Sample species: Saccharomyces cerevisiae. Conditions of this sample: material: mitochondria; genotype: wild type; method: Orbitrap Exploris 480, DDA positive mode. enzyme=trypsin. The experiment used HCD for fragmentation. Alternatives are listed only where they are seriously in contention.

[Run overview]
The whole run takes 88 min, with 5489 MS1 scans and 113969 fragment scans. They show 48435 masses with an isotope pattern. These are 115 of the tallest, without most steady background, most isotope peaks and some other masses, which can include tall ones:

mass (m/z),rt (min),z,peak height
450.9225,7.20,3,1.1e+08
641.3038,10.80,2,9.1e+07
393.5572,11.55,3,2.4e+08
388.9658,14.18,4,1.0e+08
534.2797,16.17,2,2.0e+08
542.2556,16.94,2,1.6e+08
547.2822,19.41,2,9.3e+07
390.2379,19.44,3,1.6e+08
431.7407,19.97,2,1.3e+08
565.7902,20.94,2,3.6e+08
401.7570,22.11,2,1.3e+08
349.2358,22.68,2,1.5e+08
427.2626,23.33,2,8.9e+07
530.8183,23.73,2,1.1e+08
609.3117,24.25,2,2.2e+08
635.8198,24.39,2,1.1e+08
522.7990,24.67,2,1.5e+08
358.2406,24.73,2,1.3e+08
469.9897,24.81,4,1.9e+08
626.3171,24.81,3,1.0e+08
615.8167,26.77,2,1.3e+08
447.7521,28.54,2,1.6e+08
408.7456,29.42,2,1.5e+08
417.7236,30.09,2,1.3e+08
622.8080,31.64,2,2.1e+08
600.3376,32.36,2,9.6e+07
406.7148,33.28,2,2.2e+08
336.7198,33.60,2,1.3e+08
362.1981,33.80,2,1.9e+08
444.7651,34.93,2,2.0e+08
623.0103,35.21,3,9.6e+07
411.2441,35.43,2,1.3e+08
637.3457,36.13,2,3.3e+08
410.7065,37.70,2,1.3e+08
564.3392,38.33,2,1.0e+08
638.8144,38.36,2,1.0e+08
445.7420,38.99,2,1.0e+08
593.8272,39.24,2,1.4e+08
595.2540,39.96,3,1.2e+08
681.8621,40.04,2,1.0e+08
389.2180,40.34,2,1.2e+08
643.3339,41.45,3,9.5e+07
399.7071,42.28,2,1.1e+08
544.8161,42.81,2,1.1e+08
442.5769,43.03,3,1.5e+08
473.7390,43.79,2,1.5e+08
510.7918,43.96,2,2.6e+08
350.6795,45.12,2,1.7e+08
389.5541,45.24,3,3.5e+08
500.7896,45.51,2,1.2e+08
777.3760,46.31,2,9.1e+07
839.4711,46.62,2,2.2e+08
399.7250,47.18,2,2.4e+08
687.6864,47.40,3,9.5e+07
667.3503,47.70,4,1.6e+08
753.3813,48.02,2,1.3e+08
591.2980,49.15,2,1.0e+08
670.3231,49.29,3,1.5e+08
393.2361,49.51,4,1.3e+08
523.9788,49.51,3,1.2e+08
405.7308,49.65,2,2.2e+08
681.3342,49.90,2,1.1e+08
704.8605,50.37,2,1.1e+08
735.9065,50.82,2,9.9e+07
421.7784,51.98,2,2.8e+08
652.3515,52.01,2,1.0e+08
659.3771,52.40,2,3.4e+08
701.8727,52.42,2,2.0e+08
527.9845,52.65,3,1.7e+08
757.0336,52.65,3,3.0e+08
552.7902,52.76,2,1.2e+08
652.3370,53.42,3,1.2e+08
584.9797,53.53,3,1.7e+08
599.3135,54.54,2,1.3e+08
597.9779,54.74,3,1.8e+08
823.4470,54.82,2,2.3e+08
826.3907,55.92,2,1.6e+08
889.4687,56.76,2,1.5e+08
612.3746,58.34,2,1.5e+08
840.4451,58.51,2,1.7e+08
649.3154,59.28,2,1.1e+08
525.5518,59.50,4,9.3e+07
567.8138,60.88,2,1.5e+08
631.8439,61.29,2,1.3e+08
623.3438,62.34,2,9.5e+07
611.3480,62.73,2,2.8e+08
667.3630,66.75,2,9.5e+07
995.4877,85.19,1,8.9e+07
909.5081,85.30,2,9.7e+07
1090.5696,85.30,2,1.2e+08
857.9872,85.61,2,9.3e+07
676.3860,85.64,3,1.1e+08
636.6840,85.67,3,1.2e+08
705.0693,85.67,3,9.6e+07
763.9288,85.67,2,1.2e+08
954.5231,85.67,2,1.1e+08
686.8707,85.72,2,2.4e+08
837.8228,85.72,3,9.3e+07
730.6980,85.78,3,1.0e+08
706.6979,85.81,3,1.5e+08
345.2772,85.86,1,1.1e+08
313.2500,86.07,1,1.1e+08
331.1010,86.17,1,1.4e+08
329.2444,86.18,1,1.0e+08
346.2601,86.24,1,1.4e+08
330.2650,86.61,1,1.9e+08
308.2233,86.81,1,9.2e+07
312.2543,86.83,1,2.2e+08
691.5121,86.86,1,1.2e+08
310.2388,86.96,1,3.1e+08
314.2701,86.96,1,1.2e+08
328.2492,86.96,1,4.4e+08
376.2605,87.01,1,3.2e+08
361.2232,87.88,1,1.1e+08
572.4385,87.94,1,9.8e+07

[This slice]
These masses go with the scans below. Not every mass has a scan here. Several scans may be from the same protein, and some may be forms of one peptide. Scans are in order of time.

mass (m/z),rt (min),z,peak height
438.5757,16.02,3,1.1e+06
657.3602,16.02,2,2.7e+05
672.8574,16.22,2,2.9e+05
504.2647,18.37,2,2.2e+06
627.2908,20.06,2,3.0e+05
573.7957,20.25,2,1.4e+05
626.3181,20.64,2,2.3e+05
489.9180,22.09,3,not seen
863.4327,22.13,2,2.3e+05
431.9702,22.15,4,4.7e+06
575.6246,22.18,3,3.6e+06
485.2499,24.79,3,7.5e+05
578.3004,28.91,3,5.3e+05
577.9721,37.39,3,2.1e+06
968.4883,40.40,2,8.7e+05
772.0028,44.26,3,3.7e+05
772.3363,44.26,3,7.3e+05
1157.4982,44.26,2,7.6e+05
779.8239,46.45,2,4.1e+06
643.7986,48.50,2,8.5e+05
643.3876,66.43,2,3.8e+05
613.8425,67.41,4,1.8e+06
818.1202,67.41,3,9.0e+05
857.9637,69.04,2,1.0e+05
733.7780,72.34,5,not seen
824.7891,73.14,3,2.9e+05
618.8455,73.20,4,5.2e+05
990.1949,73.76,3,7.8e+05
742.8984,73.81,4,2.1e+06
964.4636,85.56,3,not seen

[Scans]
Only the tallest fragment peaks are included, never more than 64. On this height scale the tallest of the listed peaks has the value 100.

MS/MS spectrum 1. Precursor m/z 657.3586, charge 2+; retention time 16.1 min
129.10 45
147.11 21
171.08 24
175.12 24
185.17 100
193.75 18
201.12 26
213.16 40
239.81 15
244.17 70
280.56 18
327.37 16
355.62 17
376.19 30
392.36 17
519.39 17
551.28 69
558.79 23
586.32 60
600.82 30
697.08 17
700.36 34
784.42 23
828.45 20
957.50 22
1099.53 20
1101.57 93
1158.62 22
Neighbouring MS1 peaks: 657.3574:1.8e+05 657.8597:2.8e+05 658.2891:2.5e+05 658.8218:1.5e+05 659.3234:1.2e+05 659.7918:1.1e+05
Peaks accounted for: 185.17 a2; 1101.57 y10; 551.28 y10++; 586.32 y5; 129.10 y1-H2O; 213.16 b2; 700.36 y6; 376.19 y3; 600.82 y11++; 957.50 y8; 147.11 y1; 828.45 y7
Interpretation: LVGSEKNPLNDK (very strong, 99%)

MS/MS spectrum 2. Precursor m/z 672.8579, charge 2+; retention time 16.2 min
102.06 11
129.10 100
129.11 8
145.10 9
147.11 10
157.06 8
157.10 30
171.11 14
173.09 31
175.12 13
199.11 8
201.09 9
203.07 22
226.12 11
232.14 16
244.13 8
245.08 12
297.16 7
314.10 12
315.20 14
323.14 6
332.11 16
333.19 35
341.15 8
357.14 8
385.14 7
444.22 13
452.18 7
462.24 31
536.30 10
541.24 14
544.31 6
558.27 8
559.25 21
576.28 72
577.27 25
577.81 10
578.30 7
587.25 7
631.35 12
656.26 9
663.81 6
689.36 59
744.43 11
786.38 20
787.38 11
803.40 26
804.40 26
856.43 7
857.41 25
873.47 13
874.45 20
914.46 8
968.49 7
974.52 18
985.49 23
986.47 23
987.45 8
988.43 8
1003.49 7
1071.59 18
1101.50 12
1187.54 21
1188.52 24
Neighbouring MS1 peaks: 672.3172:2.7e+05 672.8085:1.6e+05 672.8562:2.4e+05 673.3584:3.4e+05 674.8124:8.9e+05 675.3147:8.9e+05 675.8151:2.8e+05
Peaks accounted for: 129.10 y1-H2O; 173.09 b2; 1071.59 y10; 974.52 y9; 315.20 y3; 873.47 y8; 631.35 y6; 102.06 Imm-E; 744.43 y7; 536.30 y10++; 577.81 y11-H2O++; 147.11 y1; 145.10 a2; 578.30 y11-NH3++; 544.31 y5
Interpretation: TATPTELSTQPAK (very strong, 99%)

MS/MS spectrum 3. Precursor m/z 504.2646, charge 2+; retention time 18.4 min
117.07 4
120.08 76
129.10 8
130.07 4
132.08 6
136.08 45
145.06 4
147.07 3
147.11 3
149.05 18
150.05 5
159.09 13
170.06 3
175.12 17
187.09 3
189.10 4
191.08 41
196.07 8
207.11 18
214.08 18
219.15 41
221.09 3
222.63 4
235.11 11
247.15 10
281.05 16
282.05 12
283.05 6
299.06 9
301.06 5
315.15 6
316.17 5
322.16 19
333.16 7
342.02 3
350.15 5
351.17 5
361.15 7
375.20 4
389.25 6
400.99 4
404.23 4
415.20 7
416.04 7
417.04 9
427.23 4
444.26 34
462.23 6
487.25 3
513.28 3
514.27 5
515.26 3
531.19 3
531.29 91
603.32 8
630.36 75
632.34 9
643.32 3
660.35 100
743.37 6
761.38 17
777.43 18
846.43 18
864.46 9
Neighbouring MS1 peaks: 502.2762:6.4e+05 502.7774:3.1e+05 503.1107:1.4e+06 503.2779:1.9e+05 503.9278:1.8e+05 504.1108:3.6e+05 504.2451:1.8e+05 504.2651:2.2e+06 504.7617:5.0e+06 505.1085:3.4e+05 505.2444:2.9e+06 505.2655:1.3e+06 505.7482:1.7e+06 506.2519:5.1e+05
Peaks accounted for: 120.08 Imm-F; 219.15 a2; 761.38 y7; 247.15 b2; 632.34 y6; 129.10 y1-H2O; 415.20 b4-H2O; 462.23 y4; 743.37 y7-H2O; 375.20 y3; 147.11 y1
Interpretation: FVEGLSNNK (very strong, 99%)
Probably mixed in: GSSFVSPATR, 2+, precursor 504.76. Ions: 145.06 b2; 175.12 y1; 444.26 y4; 531.29 y5; 630.36 y6; 777.43 y7; 864.46 y8

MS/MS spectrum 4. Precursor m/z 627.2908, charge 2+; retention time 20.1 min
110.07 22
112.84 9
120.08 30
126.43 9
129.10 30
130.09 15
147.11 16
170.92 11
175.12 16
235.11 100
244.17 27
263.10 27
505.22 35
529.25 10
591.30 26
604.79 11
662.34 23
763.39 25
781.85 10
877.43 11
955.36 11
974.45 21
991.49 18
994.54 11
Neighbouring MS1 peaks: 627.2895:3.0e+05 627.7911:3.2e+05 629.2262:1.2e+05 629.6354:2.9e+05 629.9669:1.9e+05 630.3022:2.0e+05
Peaks accounted for: 235.11 a2; 129.10 y1-H2O; 120.08 Imm-F; 263.10 b2; 591.30 y5; 763.39 y7; 662.34 y6; 974.45 y9-NH3; 147.11 y1; 130.09 y1-NH3; 877.43 y8
Interpretation: DFNNTASEVEK (very strong, 99%)

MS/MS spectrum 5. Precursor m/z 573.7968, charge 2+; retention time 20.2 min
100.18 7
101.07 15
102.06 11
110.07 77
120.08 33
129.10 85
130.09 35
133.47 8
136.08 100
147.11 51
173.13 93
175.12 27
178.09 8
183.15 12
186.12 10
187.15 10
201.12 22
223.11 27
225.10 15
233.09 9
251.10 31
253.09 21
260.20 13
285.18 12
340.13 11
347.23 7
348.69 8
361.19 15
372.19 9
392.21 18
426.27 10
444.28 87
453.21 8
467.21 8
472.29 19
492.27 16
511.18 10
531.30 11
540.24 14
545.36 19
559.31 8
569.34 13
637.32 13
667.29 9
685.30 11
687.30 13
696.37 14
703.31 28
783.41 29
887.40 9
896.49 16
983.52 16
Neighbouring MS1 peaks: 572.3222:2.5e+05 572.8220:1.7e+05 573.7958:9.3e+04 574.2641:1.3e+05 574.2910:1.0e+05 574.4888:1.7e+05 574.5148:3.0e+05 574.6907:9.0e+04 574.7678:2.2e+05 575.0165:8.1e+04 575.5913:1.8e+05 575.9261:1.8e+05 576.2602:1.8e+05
Peaks accounted for: 136.08 Imm-Y; 173.13 SL-CO internal; 444.28 y4; 129.10 y1-H2O; 110.07 Imm-H; 147.11 y1; 130.09 y1-NH3; 251.10 b2; 783.41 y7; 703.31 b6; 223.11 a2; 201.12 SL internal; 253.09 HD internal; 392.21 y7++; 983.52 y9; 492.27 y9++; 896.49 y8; 225.10 SH internal; 696.37 y6; 260.20 y2; 685.30 b6-H2O; 340.13 SHD internal; 426.27 y4-H2O; 233.09 b2-H2O; 887.40 b8; 453.21 LSHD internal; 559.31 y5; 348.69 y6++; 347.23 y3
Interpretation: YSLSHDPSLK (very strong, 99%)

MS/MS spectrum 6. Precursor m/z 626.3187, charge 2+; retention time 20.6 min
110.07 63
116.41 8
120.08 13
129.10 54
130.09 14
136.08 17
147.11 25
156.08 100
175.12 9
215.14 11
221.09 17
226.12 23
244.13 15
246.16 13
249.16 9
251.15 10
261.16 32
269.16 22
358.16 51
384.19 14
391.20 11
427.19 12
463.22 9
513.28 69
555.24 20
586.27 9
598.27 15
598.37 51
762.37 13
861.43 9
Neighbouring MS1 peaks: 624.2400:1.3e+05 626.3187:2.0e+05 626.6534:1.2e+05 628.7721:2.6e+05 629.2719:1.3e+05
Peaks accounted for: 129.10 y1-H2O; 261.16 y2; 147.11 y1; 226.12 b2-H2O; 244.13 b2; 130.09 y1-NH3; 120.08 Imm-F; 762.37 y7; 391.20 b3; 463.22 y4; 861.43 y8
Interpretation: DKFVEGLSN[Deamidated]NK (strong, 85%) or DKFVEGLSNN[Deamidated]K (very weak, 10%)
These differ only in where the modification sits.

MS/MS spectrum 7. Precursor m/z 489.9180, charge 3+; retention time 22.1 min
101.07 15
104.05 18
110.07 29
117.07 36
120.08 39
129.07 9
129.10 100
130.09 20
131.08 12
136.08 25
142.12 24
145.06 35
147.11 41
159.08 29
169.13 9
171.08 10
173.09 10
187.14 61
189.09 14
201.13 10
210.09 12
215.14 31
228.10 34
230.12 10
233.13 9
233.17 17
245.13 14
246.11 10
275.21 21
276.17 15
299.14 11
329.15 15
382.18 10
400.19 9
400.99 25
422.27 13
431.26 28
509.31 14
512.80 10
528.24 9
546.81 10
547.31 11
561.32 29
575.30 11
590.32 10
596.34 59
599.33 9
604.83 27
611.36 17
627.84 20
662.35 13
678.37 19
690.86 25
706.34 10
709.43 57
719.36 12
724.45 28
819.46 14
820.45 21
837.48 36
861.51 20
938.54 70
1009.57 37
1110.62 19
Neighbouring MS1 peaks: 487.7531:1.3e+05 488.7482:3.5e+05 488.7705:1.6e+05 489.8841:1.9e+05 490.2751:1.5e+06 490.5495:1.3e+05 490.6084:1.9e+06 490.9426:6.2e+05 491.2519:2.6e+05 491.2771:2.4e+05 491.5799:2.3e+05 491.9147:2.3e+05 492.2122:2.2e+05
Peaks accounted for: 129.10 y1-H2O; 147.11 y1; 117.07 a2; 145.06 b2; 561.32 y9++; 110.07 Imm-H; 431.26 y7++; 724.45 y6; 604.83 y10++; 690.86 y12++; 136.08 Imm-Y; 130.09 y1-NH3; 861.51 y7; 611.36 y5; 662.35 y11++; 512.80 y8++
Interpretation: SGDSPYHLNRPPK (very strong, 99%)

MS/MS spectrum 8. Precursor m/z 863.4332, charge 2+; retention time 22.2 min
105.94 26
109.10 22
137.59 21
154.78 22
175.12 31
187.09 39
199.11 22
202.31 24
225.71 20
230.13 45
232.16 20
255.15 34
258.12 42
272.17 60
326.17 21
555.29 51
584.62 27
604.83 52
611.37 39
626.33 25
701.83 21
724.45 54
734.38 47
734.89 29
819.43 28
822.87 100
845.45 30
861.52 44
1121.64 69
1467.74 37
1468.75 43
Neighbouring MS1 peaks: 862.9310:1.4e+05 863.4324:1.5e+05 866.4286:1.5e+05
Peaks accounted for: 1121.64 y9; 724.45 y6; 604.83 y10++; 734.38 y13++; 230.13 a2; 861.52 y7; 1468.75 y13 isotope; 258.12 b2; 611.37 y5; 1467.74 y13
Interpretation: AWSGDSPYHLNRPPK at M+1 (strong, 90%)

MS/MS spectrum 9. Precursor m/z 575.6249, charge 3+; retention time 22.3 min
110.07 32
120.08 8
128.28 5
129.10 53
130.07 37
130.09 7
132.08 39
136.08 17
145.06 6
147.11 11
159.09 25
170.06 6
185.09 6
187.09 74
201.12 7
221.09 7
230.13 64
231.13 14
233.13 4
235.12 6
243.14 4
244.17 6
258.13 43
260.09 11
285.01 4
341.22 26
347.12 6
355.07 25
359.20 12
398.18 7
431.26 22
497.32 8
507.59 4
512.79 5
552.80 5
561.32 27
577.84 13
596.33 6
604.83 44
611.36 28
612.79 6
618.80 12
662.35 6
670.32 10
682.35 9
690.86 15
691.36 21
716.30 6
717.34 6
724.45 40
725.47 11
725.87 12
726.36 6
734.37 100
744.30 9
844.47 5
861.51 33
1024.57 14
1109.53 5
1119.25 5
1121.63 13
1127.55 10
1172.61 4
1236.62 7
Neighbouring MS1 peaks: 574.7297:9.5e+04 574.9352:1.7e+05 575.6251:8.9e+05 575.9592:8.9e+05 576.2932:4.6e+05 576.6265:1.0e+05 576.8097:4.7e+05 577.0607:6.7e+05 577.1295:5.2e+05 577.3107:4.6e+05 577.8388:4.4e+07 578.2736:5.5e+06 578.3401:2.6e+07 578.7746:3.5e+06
Compared with scan 7, this peptide measures about 257.12 Da heavier. The peaks in common include scan 7's y6, y7, y7++, y8++, y9++, y10++, y11++ and y12++.
Peaks accounted for: 734.37 y13++; 230.13 a2; 129.10 y1-H2O; 604.83 y10++; 258.13 b2; 724.45 y6; 861.51 y7; 110.07 Imm-H; 611.36 y5; 561.32 y9++; 341.22 y3; 159.09 Imm-W; 431.26 y7++; 691.36 y12++ isotope; 136.08 Imm-Y; 690.86 y12++; 1024.57 y8; 1121.63 y9; 725.87 y13-NH3++; 260.09 SGD internal; 147.11 y1; 682.35 y12-NH3++; 497.32 y4; 130.09 y1-NH3; 398.18 PYH internal; 145.06 SG internal; 347.12 SGDS internal; 662.35 y11++; 185.09 SP internal; 244.17 y2; 844.47 y7-NH3; 552.80 y9-NH3++; 512.79 y8++
Interpretation: AWSGDSPYHLNRPPK (very strong, 99%)

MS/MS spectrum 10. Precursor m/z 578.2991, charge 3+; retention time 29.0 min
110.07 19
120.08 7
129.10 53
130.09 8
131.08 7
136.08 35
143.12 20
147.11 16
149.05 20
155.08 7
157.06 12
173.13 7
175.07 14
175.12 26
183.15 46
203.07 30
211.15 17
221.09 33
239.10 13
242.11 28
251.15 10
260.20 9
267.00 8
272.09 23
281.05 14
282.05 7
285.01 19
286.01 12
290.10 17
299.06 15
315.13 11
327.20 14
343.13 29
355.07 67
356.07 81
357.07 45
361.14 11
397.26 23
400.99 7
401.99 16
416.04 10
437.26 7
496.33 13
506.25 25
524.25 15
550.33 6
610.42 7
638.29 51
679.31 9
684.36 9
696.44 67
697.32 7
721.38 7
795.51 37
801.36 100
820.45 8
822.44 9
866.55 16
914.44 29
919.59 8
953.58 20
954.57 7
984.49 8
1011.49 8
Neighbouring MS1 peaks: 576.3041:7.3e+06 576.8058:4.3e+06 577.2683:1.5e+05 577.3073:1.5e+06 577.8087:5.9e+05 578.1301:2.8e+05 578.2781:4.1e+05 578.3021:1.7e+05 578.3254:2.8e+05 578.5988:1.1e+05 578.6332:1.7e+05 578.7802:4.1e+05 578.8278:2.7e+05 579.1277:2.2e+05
Peaks accounted for: 129.10 y1-H2O; 110.07 Imm-H; 147.11 y1; 251.15 b2; 684.36 y12++; 822.44 y7; 679.31 b6-H2O; 130.09 y1-NH3; 697.32 b6; 120.08 Imm-F
Interpretation: HLDETTITN[Deamidated]AVDFKK (weak, 60%)

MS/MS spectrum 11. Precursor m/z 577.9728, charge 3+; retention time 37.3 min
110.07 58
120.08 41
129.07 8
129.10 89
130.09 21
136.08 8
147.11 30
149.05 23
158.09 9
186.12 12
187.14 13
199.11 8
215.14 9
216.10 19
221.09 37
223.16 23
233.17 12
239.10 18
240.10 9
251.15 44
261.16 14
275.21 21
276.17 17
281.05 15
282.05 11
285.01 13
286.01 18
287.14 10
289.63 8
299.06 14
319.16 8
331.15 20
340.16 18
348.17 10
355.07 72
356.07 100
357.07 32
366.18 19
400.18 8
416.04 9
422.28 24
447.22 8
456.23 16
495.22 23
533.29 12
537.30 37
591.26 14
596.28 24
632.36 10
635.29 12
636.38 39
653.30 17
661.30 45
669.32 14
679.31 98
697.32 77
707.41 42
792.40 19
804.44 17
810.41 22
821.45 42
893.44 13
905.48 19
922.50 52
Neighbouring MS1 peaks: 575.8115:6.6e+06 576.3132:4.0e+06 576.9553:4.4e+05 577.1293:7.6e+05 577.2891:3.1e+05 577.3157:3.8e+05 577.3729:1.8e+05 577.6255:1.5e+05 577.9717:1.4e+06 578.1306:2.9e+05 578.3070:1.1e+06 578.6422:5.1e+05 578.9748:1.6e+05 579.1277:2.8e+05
Peaks accounted for: 679.31 b6-H2O; 129.10 y1-H2O; 697.32 b6; 110.07 Imm-H; 922.50 y8; 251.15 b2; 707.41 y6; 821.45 y7; 120.08 Imm-F; 636.38 y5; 537.30 y4; 147.11 y1; 422.28 y3; 596.28 b5; 223.16 a2; 495.22 b4; 810.41 b7; 275.21 y2; 130.09 y1-NH3; 905.48 y8-NH3; 792.40 b7-H2O; 366.18 b3; 216.10 TN internal; 340.16 b6-H2O++; 804.44 y7-NH3; 276.17 FK internal; 456.23 b8++; 187.14 TI-CO internal; 893.44 b8-H2O; 348.17 b3-H2O; 287.14 TNA internal; 215.14 TI internal; 289.63 b5-H2O++; 447.22 b8-H2O++
Interpretation: HLDETTITNAVDFKK (very strong, 99%)

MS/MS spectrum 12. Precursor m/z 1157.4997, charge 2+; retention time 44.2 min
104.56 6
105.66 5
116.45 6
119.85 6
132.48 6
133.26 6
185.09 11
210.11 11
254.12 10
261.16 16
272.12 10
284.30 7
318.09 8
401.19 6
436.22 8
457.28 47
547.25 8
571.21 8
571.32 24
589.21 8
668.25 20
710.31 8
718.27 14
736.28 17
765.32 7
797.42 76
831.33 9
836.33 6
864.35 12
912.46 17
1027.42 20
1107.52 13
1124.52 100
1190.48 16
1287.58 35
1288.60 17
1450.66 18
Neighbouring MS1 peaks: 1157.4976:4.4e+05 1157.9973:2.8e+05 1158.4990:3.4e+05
Peaks accounted for: 1124.52 y10; 797.42 y7; 457.28 y4; 1287.58 y11; 571.32 y5; 668.25 PDDPEN internal; 1027.42 b9; 1450.66 y12; 736.28 b7; 912.46 y8; 261.16 y2; 1190.48 b10; 718.27 b7-H2O; 185.09 PS internal; 254.12 PSS-H2O internal; 272.12 PSS internal; 318.09 b3; 547.25 PSSFQ internal; 571.21 b6-H2O; 589.21 b6
Interpretation: SDDPSSFQYYPDDPENPVNK (very strong, 99%)

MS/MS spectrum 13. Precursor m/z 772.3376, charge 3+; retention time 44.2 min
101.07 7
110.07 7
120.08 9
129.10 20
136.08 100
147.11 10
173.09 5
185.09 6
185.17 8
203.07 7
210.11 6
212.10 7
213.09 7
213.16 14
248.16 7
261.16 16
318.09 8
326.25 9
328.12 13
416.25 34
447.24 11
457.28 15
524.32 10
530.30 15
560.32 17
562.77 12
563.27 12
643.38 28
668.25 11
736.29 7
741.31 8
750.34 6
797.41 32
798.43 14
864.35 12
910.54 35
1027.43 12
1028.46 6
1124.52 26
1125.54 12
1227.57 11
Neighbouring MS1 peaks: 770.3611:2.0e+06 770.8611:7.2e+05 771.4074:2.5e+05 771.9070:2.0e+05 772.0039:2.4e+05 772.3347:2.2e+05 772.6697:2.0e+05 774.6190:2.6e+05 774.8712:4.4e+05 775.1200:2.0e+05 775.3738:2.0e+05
Peaks accounted for: 136.08 Imm-Y; 797.41 y7; 1124.52 y10; 129.10 y1-H2O; 261.16 y2; 457.28 y4; 328.12 DDP internal; 864.35 b8; 563.27 y10++ isotope; 562.77 y10++; 668.25 PDDPEN internal; 147.11 y1; 120.08 Imm-F; 318.09 b3; 212.10 NP internal; 101.07 Imm-Q; 736.29 b7; 213.09 DP internal; 203.07 b2; 185.09 PS internal
Interpretation: SDDPSSFQYYPDDPENPVNK at M+1 (strong, 90%)

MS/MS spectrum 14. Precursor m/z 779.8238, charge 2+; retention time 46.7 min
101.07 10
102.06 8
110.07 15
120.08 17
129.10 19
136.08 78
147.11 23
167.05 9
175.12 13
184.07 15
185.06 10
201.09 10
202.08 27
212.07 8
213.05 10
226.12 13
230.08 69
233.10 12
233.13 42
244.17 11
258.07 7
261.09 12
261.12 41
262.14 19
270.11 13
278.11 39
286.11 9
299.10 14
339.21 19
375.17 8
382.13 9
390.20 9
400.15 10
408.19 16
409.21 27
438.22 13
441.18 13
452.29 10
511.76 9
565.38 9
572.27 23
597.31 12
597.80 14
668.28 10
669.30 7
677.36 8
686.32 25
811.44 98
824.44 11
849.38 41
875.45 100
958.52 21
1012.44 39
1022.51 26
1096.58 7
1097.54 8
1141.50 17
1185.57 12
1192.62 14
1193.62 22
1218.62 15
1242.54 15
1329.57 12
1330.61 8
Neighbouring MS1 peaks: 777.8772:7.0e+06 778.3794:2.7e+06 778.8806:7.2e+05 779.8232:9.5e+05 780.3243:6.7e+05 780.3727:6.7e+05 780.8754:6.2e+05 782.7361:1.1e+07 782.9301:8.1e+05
Peaks accounted for: 136.08 Imm-Y; 230.08 b2; 849.38 y6; 1012.44 y7; 409.21 y3; 202.08 a2; 686.32 y5; 147.11 y1; 572.27 y4; 129.10 y1-H2O; 262.14 y2; 1141.50 y8; 120.08 Imm-F; 1242.54 y9; 299.10 b3-H2O; 441.18 YYN internal; 1329.57 y10; 400.15 b4-H2O; 213.05 b2-NH3; 212.07 b2-H2O; 102.06 Imm-E
Interpretation: NDSTEYYNYFDK (very strong, 99%)

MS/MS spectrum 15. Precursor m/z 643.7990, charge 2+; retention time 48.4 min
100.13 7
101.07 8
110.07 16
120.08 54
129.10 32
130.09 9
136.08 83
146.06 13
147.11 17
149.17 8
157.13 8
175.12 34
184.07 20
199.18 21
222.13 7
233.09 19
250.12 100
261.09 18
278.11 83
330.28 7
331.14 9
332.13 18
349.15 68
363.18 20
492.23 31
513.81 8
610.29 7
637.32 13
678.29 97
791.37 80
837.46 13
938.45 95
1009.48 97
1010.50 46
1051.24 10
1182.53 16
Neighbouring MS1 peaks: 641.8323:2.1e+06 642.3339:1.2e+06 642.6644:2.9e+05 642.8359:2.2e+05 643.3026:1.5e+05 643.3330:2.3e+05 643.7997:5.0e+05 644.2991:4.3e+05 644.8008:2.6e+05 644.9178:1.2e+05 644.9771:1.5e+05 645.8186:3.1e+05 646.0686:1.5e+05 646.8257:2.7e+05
Peaks accounted for: 250.12 a2; 678.29 y6; 1009.48 y9; 938.45 y8; 278.11 b2; 136.08 Imm-Y; 791.37 y7; 349.15 b3; 120.08 Imm-F; 175.12 y1; 492.23 y4; 363.18 y3; 261.09 b2-NH3; 332.13 b3-NH3; 331.14 b3-H2O
Interpretation: NYAFLGEEGMR (very strong, 99%)

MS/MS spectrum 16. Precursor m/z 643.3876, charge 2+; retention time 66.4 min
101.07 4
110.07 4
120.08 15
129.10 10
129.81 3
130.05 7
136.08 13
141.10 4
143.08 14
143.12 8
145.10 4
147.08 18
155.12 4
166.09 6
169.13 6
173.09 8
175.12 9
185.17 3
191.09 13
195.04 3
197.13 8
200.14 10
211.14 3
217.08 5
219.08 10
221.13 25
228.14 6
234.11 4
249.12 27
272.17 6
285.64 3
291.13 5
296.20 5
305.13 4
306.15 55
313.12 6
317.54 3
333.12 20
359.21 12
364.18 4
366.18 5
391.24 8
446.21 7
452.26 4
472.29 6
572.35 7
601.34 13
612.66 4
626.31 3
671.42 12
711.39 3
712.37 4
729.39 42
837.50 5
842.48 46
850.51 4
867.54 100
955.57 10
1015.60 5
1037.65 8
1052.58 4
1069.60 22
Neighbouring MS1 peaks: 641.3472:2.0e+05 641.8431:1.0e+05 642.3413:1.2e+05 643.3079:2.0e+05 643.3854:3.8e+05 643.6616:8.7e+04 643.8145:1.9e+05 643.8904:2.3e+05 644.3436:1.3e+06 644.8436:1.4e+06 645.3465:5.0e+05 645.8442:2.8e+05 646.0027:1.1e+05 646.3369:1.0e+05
Peaks accounted for: 867.54 y8; 306.15 b3; 249.12 b2; 221.13 a2; 120.08 Imm-F; 671.42 y6; 175.12 y1; 1037.65 y10; 572.35 y5; 296.20 PVV internal
Interpretation: TFGIPVVVAINR (very strong, 99%)
Probably mixed in: SMNLLQELSPR, 2+, precursor 644.34. Ions: 219.08 b2; 272.17 y2; 333.12 b3; 359.21 y3; 446.21 b4; 472.29 y4; 601.34 y5; 729.39 y6; 842.48 y7; 1069.60 y9

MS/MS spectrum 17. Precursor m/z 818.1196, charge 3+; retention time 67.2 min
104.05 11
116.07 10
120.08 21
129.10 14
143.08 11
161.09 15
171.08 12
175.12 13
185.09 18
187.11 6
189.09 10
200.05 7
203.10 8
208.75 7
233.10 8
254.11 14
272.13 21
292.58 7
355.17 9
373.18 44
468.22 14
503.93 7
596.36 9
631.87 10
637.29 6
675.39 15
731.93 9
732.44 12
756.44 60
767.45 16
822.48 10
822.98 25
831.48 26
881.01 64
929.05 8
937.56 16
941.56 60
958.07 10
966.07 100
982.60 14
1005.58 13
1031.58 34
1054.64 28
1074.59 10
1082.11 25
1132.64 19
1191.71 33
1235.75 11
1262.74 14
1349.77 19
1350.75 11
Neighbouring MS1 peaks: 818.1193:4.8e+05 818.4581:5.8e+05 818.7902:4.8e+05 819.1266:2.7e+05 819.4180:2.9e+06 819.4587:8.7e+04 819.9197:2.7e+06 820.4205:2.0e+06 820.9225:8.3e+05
Peaks accounted for: 966.07 y19++; 881.01 y17++; 756.44 y7; 941.56 y9; 373.18 b4-H2O; 1031.58 y20++; 1191.71 y11; 1054.64 y10; 831.48 y16++; 822.98 y16-NH3++; 1082.11 y21++; 272.13 b3-H2O; 1132.64 y22++; 1349.77 y13; 185.09 PS internal; 937.56 y18++; 767.45 y15++; 675.39 y13++; 161.09 a2; 1262.74 y12; 175.12 y1; 171.08 b2-H2O; 732.44 y14++ isotope; 104.05 Imm-M; 822.48 y16-H2O++; 631.87 y12++; 189.09 b2; 731.93 y14++; 596.36 y11++; 929.05 y18-NH3++; 203.10 TT internal; 233.10 TM internal
Interpretation: STTTMGLVQALSAHLGKPSIANVR (very strong, 99%)

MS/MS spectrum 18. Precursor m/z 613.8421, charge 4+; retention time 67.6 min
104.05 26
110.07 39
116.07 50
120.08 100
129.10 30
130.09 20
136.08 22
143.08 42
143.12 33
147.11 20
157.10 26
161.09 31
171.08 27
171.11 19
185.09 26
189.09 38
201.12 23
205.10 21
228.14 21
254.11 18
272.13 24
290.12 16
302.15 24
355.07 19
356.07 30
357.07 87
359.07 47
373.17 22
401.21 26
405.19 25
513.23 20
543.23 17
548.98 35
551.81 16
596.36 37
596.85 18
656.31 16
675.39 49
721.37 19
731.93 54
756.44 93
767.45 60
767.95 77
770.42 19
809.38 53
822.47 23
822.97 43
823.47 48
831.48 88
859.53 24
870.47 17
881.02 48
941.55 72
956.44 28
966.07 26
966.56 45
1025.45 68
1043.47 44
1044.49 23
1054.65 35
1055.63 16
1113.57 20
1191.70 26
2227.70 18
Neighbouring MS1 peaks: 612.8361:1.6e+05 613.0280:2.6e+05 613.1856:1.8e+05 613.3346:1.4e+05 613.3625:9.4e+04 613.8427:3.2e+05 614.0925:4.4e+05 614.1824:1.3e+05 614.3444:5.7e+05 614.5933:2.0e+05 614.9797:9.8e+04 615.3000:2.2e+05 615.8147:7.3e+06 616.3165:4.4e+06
Same neutral mass as scan 17, in a different charge state and at about the same time. Recurring here: that scan's y11, y11++, y13++, y14++, y15++, y16++, y17++ and y19++.
Peaks accounted for: 756.44 y7; 831.48 y16++; 767.95 y15++ isotope; 941.55 y9; 767.45 y15++; 731.93 y14++; 675.39 y13++; 881.02 y17++; 823.47 y16-NH3++ isotope; 966.56 y19++ isotope; 822.97 y16-NH3++; 110.07 Imm-H; 189.09 b2; 596.36 y11++; 1054.65 y10; 161.09 a2; 171.08 b2-H2O; 104.05 Imm-M; 1191.70 y11; 966.07 y19++; 302.15 MGL internal; 272.13 b3-H2O; 822.47 y16-H2O++; 373.17 b4-H2O; 290.12 TMG internal
Interpretation: STTTMGLVQALSAHLGKPSIANVR (strong, 90%)

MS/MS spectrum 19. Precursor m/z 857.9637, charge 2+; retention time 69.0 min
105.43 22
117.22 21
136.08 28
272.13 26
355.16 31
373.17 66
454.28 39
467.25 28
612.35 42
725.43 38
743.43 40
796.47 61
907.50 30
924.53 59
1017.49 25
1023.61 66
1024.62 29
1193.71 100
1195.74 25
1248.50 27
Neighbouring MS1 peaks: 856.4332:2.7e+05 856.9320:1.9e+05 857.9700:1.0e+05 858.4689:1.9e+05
Peaks accounted for: 1193.71 y12; 373.17 b4-H2O; 1023.61 y10; 796.47 y8; 924.53 y9; 612.35 y6; 454.28 y4; 725.43 y7; 907.50 y9-NH3; 272.13 b3-H2O
Interpretation: STTTMGLVQALSAHLGK (strong, 90%)

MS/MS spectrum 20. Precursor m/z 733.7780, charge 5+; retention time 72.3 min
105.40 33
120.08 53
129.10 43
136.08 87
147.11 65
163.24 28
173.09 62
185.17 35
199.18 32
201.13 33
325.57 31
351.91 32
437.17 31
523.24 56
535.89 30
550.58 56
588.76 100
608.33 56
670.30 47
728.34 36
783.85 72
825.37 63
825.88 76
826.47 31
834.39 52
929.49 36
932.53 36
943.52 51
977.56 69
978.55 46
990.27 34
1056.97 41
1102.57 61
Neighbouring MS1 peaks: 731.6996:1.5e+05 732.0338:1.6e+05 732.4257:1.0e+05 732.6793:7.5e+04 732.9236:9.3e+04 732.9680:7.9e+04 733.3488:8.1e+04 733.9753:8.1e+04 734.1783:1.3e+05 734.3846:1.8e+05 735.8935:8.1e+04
Peaks accounted for: 588.76 b10++; 136.08 Imm-Y; 825.88 b14-NH3++; 783.85 b13++; 147.11 y1; 825.37 b14-H2O++; 1102.57 y10; 608.33 y11++; 834.39 b14++; 670.30 b11++; 129.10 y1-H2O; 826.47 y15-H2O++
Interpretation: DTHADRLN[Deamidated]DHYLNTLQSDLLLINYSHNAAVVK (weak, 50%)

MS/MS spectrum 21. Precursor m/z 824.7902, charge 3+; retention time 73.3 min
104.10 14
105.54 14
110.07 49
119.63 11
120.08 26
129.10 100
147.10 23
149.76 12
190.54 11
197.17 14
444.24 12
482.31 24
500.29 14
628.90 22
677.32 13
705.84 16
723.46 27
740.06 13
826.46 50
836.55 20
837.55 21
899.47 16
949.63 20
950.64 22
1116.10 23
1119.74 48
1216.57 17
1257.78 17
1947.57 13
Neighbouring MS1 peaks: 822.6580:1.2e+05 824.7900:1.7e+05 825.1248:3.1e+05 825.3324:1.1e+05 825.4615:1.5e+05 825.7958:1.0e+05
Peaks accounted for: 110.07 Imm-H; 1119.74 y10; 723.46 y6; 482.31 y4; 1116.10 y20++; 950.64 y8 isotope; 628.90 y11++; 837.55 y7 isotope; 836.55 y7; 949.63 y8; 1216.57 b11; 705.84 b13++; 677.32 b12++
Interpretation: KISDINDDDSIHGLLIQLPLPR (strong, 90%)

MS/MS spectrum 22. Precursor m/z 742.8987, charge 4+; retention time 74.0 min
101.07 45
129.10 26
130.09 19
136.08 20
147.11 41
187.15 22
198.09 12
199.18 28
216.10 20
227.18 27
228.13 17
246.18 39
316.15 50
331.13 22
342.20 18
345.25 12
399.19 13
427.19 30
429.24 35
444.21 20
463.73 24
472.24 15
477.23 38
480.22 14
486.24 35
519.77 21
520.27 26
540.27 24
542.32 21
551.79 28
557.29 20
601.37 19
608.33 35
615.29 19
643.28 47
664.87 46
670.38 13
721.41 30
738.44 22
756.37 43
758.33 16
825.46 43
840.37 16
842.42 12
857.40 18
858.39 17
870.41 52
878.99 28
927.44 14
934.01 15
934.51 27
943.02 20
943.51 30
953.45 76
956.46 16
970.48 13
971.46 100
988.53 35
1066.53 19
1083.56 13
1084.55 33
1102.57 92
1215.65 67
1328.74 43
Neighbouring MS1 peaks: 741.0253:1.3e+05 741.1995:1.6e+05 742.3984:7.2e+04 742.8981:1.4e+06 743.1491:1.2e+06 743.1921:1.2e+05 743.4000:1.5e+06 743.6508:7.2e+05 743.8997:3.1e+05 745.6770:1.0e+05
Peaks accounted for: 971.46 b8; 1102.57 y10; 953.45 b8-H2O; 1215.65 y11; 870.41 b7; 316.15 SDL internal; 643.28 b5; 664.87 y12++; 101.07 Imm-Q; 756.37 b6; 1328.74 y12; 825.46 y8; 147.11 y1; 246.18 y2; 477.23 b8-H2O++; 486.24 b8++; 988.53 y9; 429.24 SDLL internal; 608.33 y11++; 1084.55 b9; 721.41 y13++; 943.51 y17++ isotope; 878.99 y16++; 199.18 LL-CO internal; 551.79 y10++; 934.51 y17-NH3++; 227.18 LL internal; 129.10 y1-H2O; 331.13 QSD internal; 738.44 y7; 216.10 NT internal; 943.02 y17++; 444.21 LQSD internal; 136.08 Imm-Y; 1066.53 b9-H2O; 130.09 y1-NH3; 615.29 a5; 601.37 y6; 342.20 DLL internal; 228.13 b2; 934.01 b16++; 480.22 b4; 345.25 y3; 842.42 a7; 198.09 NT-H2O internal
Interpretation: LNDHYLNTLQSDLLLINYSHNAAVVK (very strong, 99%)

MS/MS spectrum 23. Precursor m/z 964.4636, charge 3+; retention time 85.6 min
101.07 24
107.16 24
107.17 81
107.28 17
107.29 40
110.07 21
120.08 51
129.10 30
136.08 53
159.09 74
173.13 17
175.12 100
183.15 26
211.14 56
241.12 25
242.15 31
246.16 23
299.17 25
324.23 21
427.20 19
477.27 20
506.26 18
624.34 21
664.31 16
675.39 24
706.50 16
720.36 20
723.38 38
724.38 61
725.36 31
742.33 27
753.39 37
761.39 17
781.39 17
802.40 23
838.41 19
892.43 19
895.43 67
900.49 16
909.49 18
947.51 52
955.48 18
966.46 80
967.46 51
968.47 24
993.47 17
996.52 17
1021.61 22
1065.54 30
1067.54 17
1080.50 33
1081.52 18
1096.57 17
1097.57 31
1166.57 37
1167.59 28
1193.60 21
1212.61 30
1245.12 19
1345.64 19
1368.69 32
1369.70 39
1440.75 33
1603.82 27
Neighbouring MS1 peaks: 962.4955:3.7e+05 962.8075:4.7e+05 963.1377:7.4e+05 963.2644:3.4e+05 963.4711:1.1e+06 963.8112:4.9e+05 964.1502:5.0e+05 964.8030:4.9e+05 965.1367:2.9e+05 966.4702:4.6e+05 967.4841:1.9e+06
Peaks accounted for: 175.12 y1; 1080.50 b9; 742.33 b6; 101.07 Imm-Q; 246.16 y2; 110.07 Imm-H; 1193.60 y11; 892.43 y8; 761.39 y7; 993.47 y9
Interpretation: M[Oxidation]HQLSEPQIMSIASELSTMTIEGDAR (moderate, 80%) or MHQLSEPQIM[Oxidation]SIASELSTMTIEGDAR (very weak, 5%)
These differ only in where the modification sits.

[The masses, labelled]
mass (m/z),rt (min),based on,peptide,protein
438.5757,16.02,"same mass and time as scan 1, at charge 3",LVGSEKNPLNDK,MIS1
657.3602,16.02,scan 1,LVGSEKNPLNDK,MIS1
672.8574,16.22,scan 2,TATPTELSTQPAK,TOM70
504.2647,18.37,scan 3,FVEGLSNNK,RCF2
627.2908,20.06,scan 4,DFNNTASEVEK,CLD1
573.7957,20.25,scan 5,YSLSHDPSLK,MIS1
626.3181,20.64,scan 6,DKFVEGLSN[Deamidated]NK (site uncertain),RCF2
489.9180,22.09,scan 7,SGDSPYHLNRPPK,MRPL7
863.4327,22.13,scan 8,AWSGDSPYHLNRPPK at M+1,MRPL7
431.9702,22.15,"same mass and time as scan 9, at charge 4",AWSGDSPYHLNRPPK,MRPL7
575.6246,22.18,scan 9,AWSGDSPYHLNRPPK,MRPL7
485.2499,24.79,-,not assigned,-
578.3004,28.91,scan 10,HLDETTITN[Deamidated]AVDFKK (uncertain),"MIS1, if the peptide is right"
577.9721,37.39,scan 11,HLDETTITNAVDFKK,MIS1
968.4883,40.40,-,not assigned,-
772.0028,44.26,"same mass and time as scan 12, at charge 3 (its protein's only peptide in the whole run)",SDDPSSFQYYPDDPENPVNK,COX23 (rests on one peptide)
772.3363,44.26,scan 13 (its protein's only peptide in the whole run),SDDPSSFQYYPDDPENPVNK at M+1,COX23 (rests on one peptide)
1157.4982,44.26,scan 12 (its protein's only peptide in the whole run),SDDPSSFQYYPDDPENPVNK,COX23 (rests on one peptide)
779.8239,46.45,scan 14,NDSTEYYNYFDK,TOM70
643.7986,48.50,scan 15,NYAFLGEEGMR,TCD1
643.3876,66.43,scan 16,TFGIPVVVAINR,MIS1
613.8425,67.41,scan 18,STTTMGLVQALSAHLGKPSIANVR,MIS1
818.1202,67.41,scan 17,STTTMGLVQALSAHLGKPSIANVR,MIS1
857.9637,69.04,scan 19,STTTMGLVQALSAHLGK,MIS1
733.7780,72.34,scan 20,DTHADRLN[Deamidated]DHYLNTLQSDLLLINYSHNAAVVK (uncertain),"MRPL7, if the peptide is right"
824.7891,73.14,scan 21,KISDINDDDSIHGLLIQLPLPR,MIS1
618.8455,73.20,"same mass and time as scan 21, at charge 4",KISDINDDDSIHGLLIQLPLPR,MIS1
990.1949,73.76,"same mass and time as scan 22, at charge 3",LNDHYLNTLQSDLLLINYSHNAAVVK,MRPL7
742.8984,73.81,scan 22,LNDHYLNTLQSDLLLINYSHNAAVVK,MRPL7
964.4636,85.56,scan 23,M[Oxidation]HQLSEPQIMSIASELSTMTIEGDAR (site uncertain),SWS2

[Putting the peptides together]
- Scans 1, 5, 11, 16, 17, 18, 19 and 21: 7 peptides of C-1-tetrahydrofolate synthase, mitochondrial (MIS1, P09440). These scans cover residues 115-151, 415-438, 687-698, 788-799 and 910-919 of its 975 residues. Scan 10 may belong here too.
- Scans 2 and 14: 2 peptides of Mitochondrial import receptor subunit TOM70 (TOM70, P07213). These scans cover residues 230-242 and 377-388 of its 617 residues.
- Scans 3 and 6: 2 peptides of Respiratory supercomplex factor 2, mitochondrial (RCF2, P53721). These scans cover residues 106-116 of its 224 residues.
- Scans 7, 8, 9 and 22: 3 peptides of Large ribosomal subunit protein uL5m (MRPL7, P36519). These scans cover residues 69-94 and 100-114 of its 292 residues. Scan 20 may belong here too.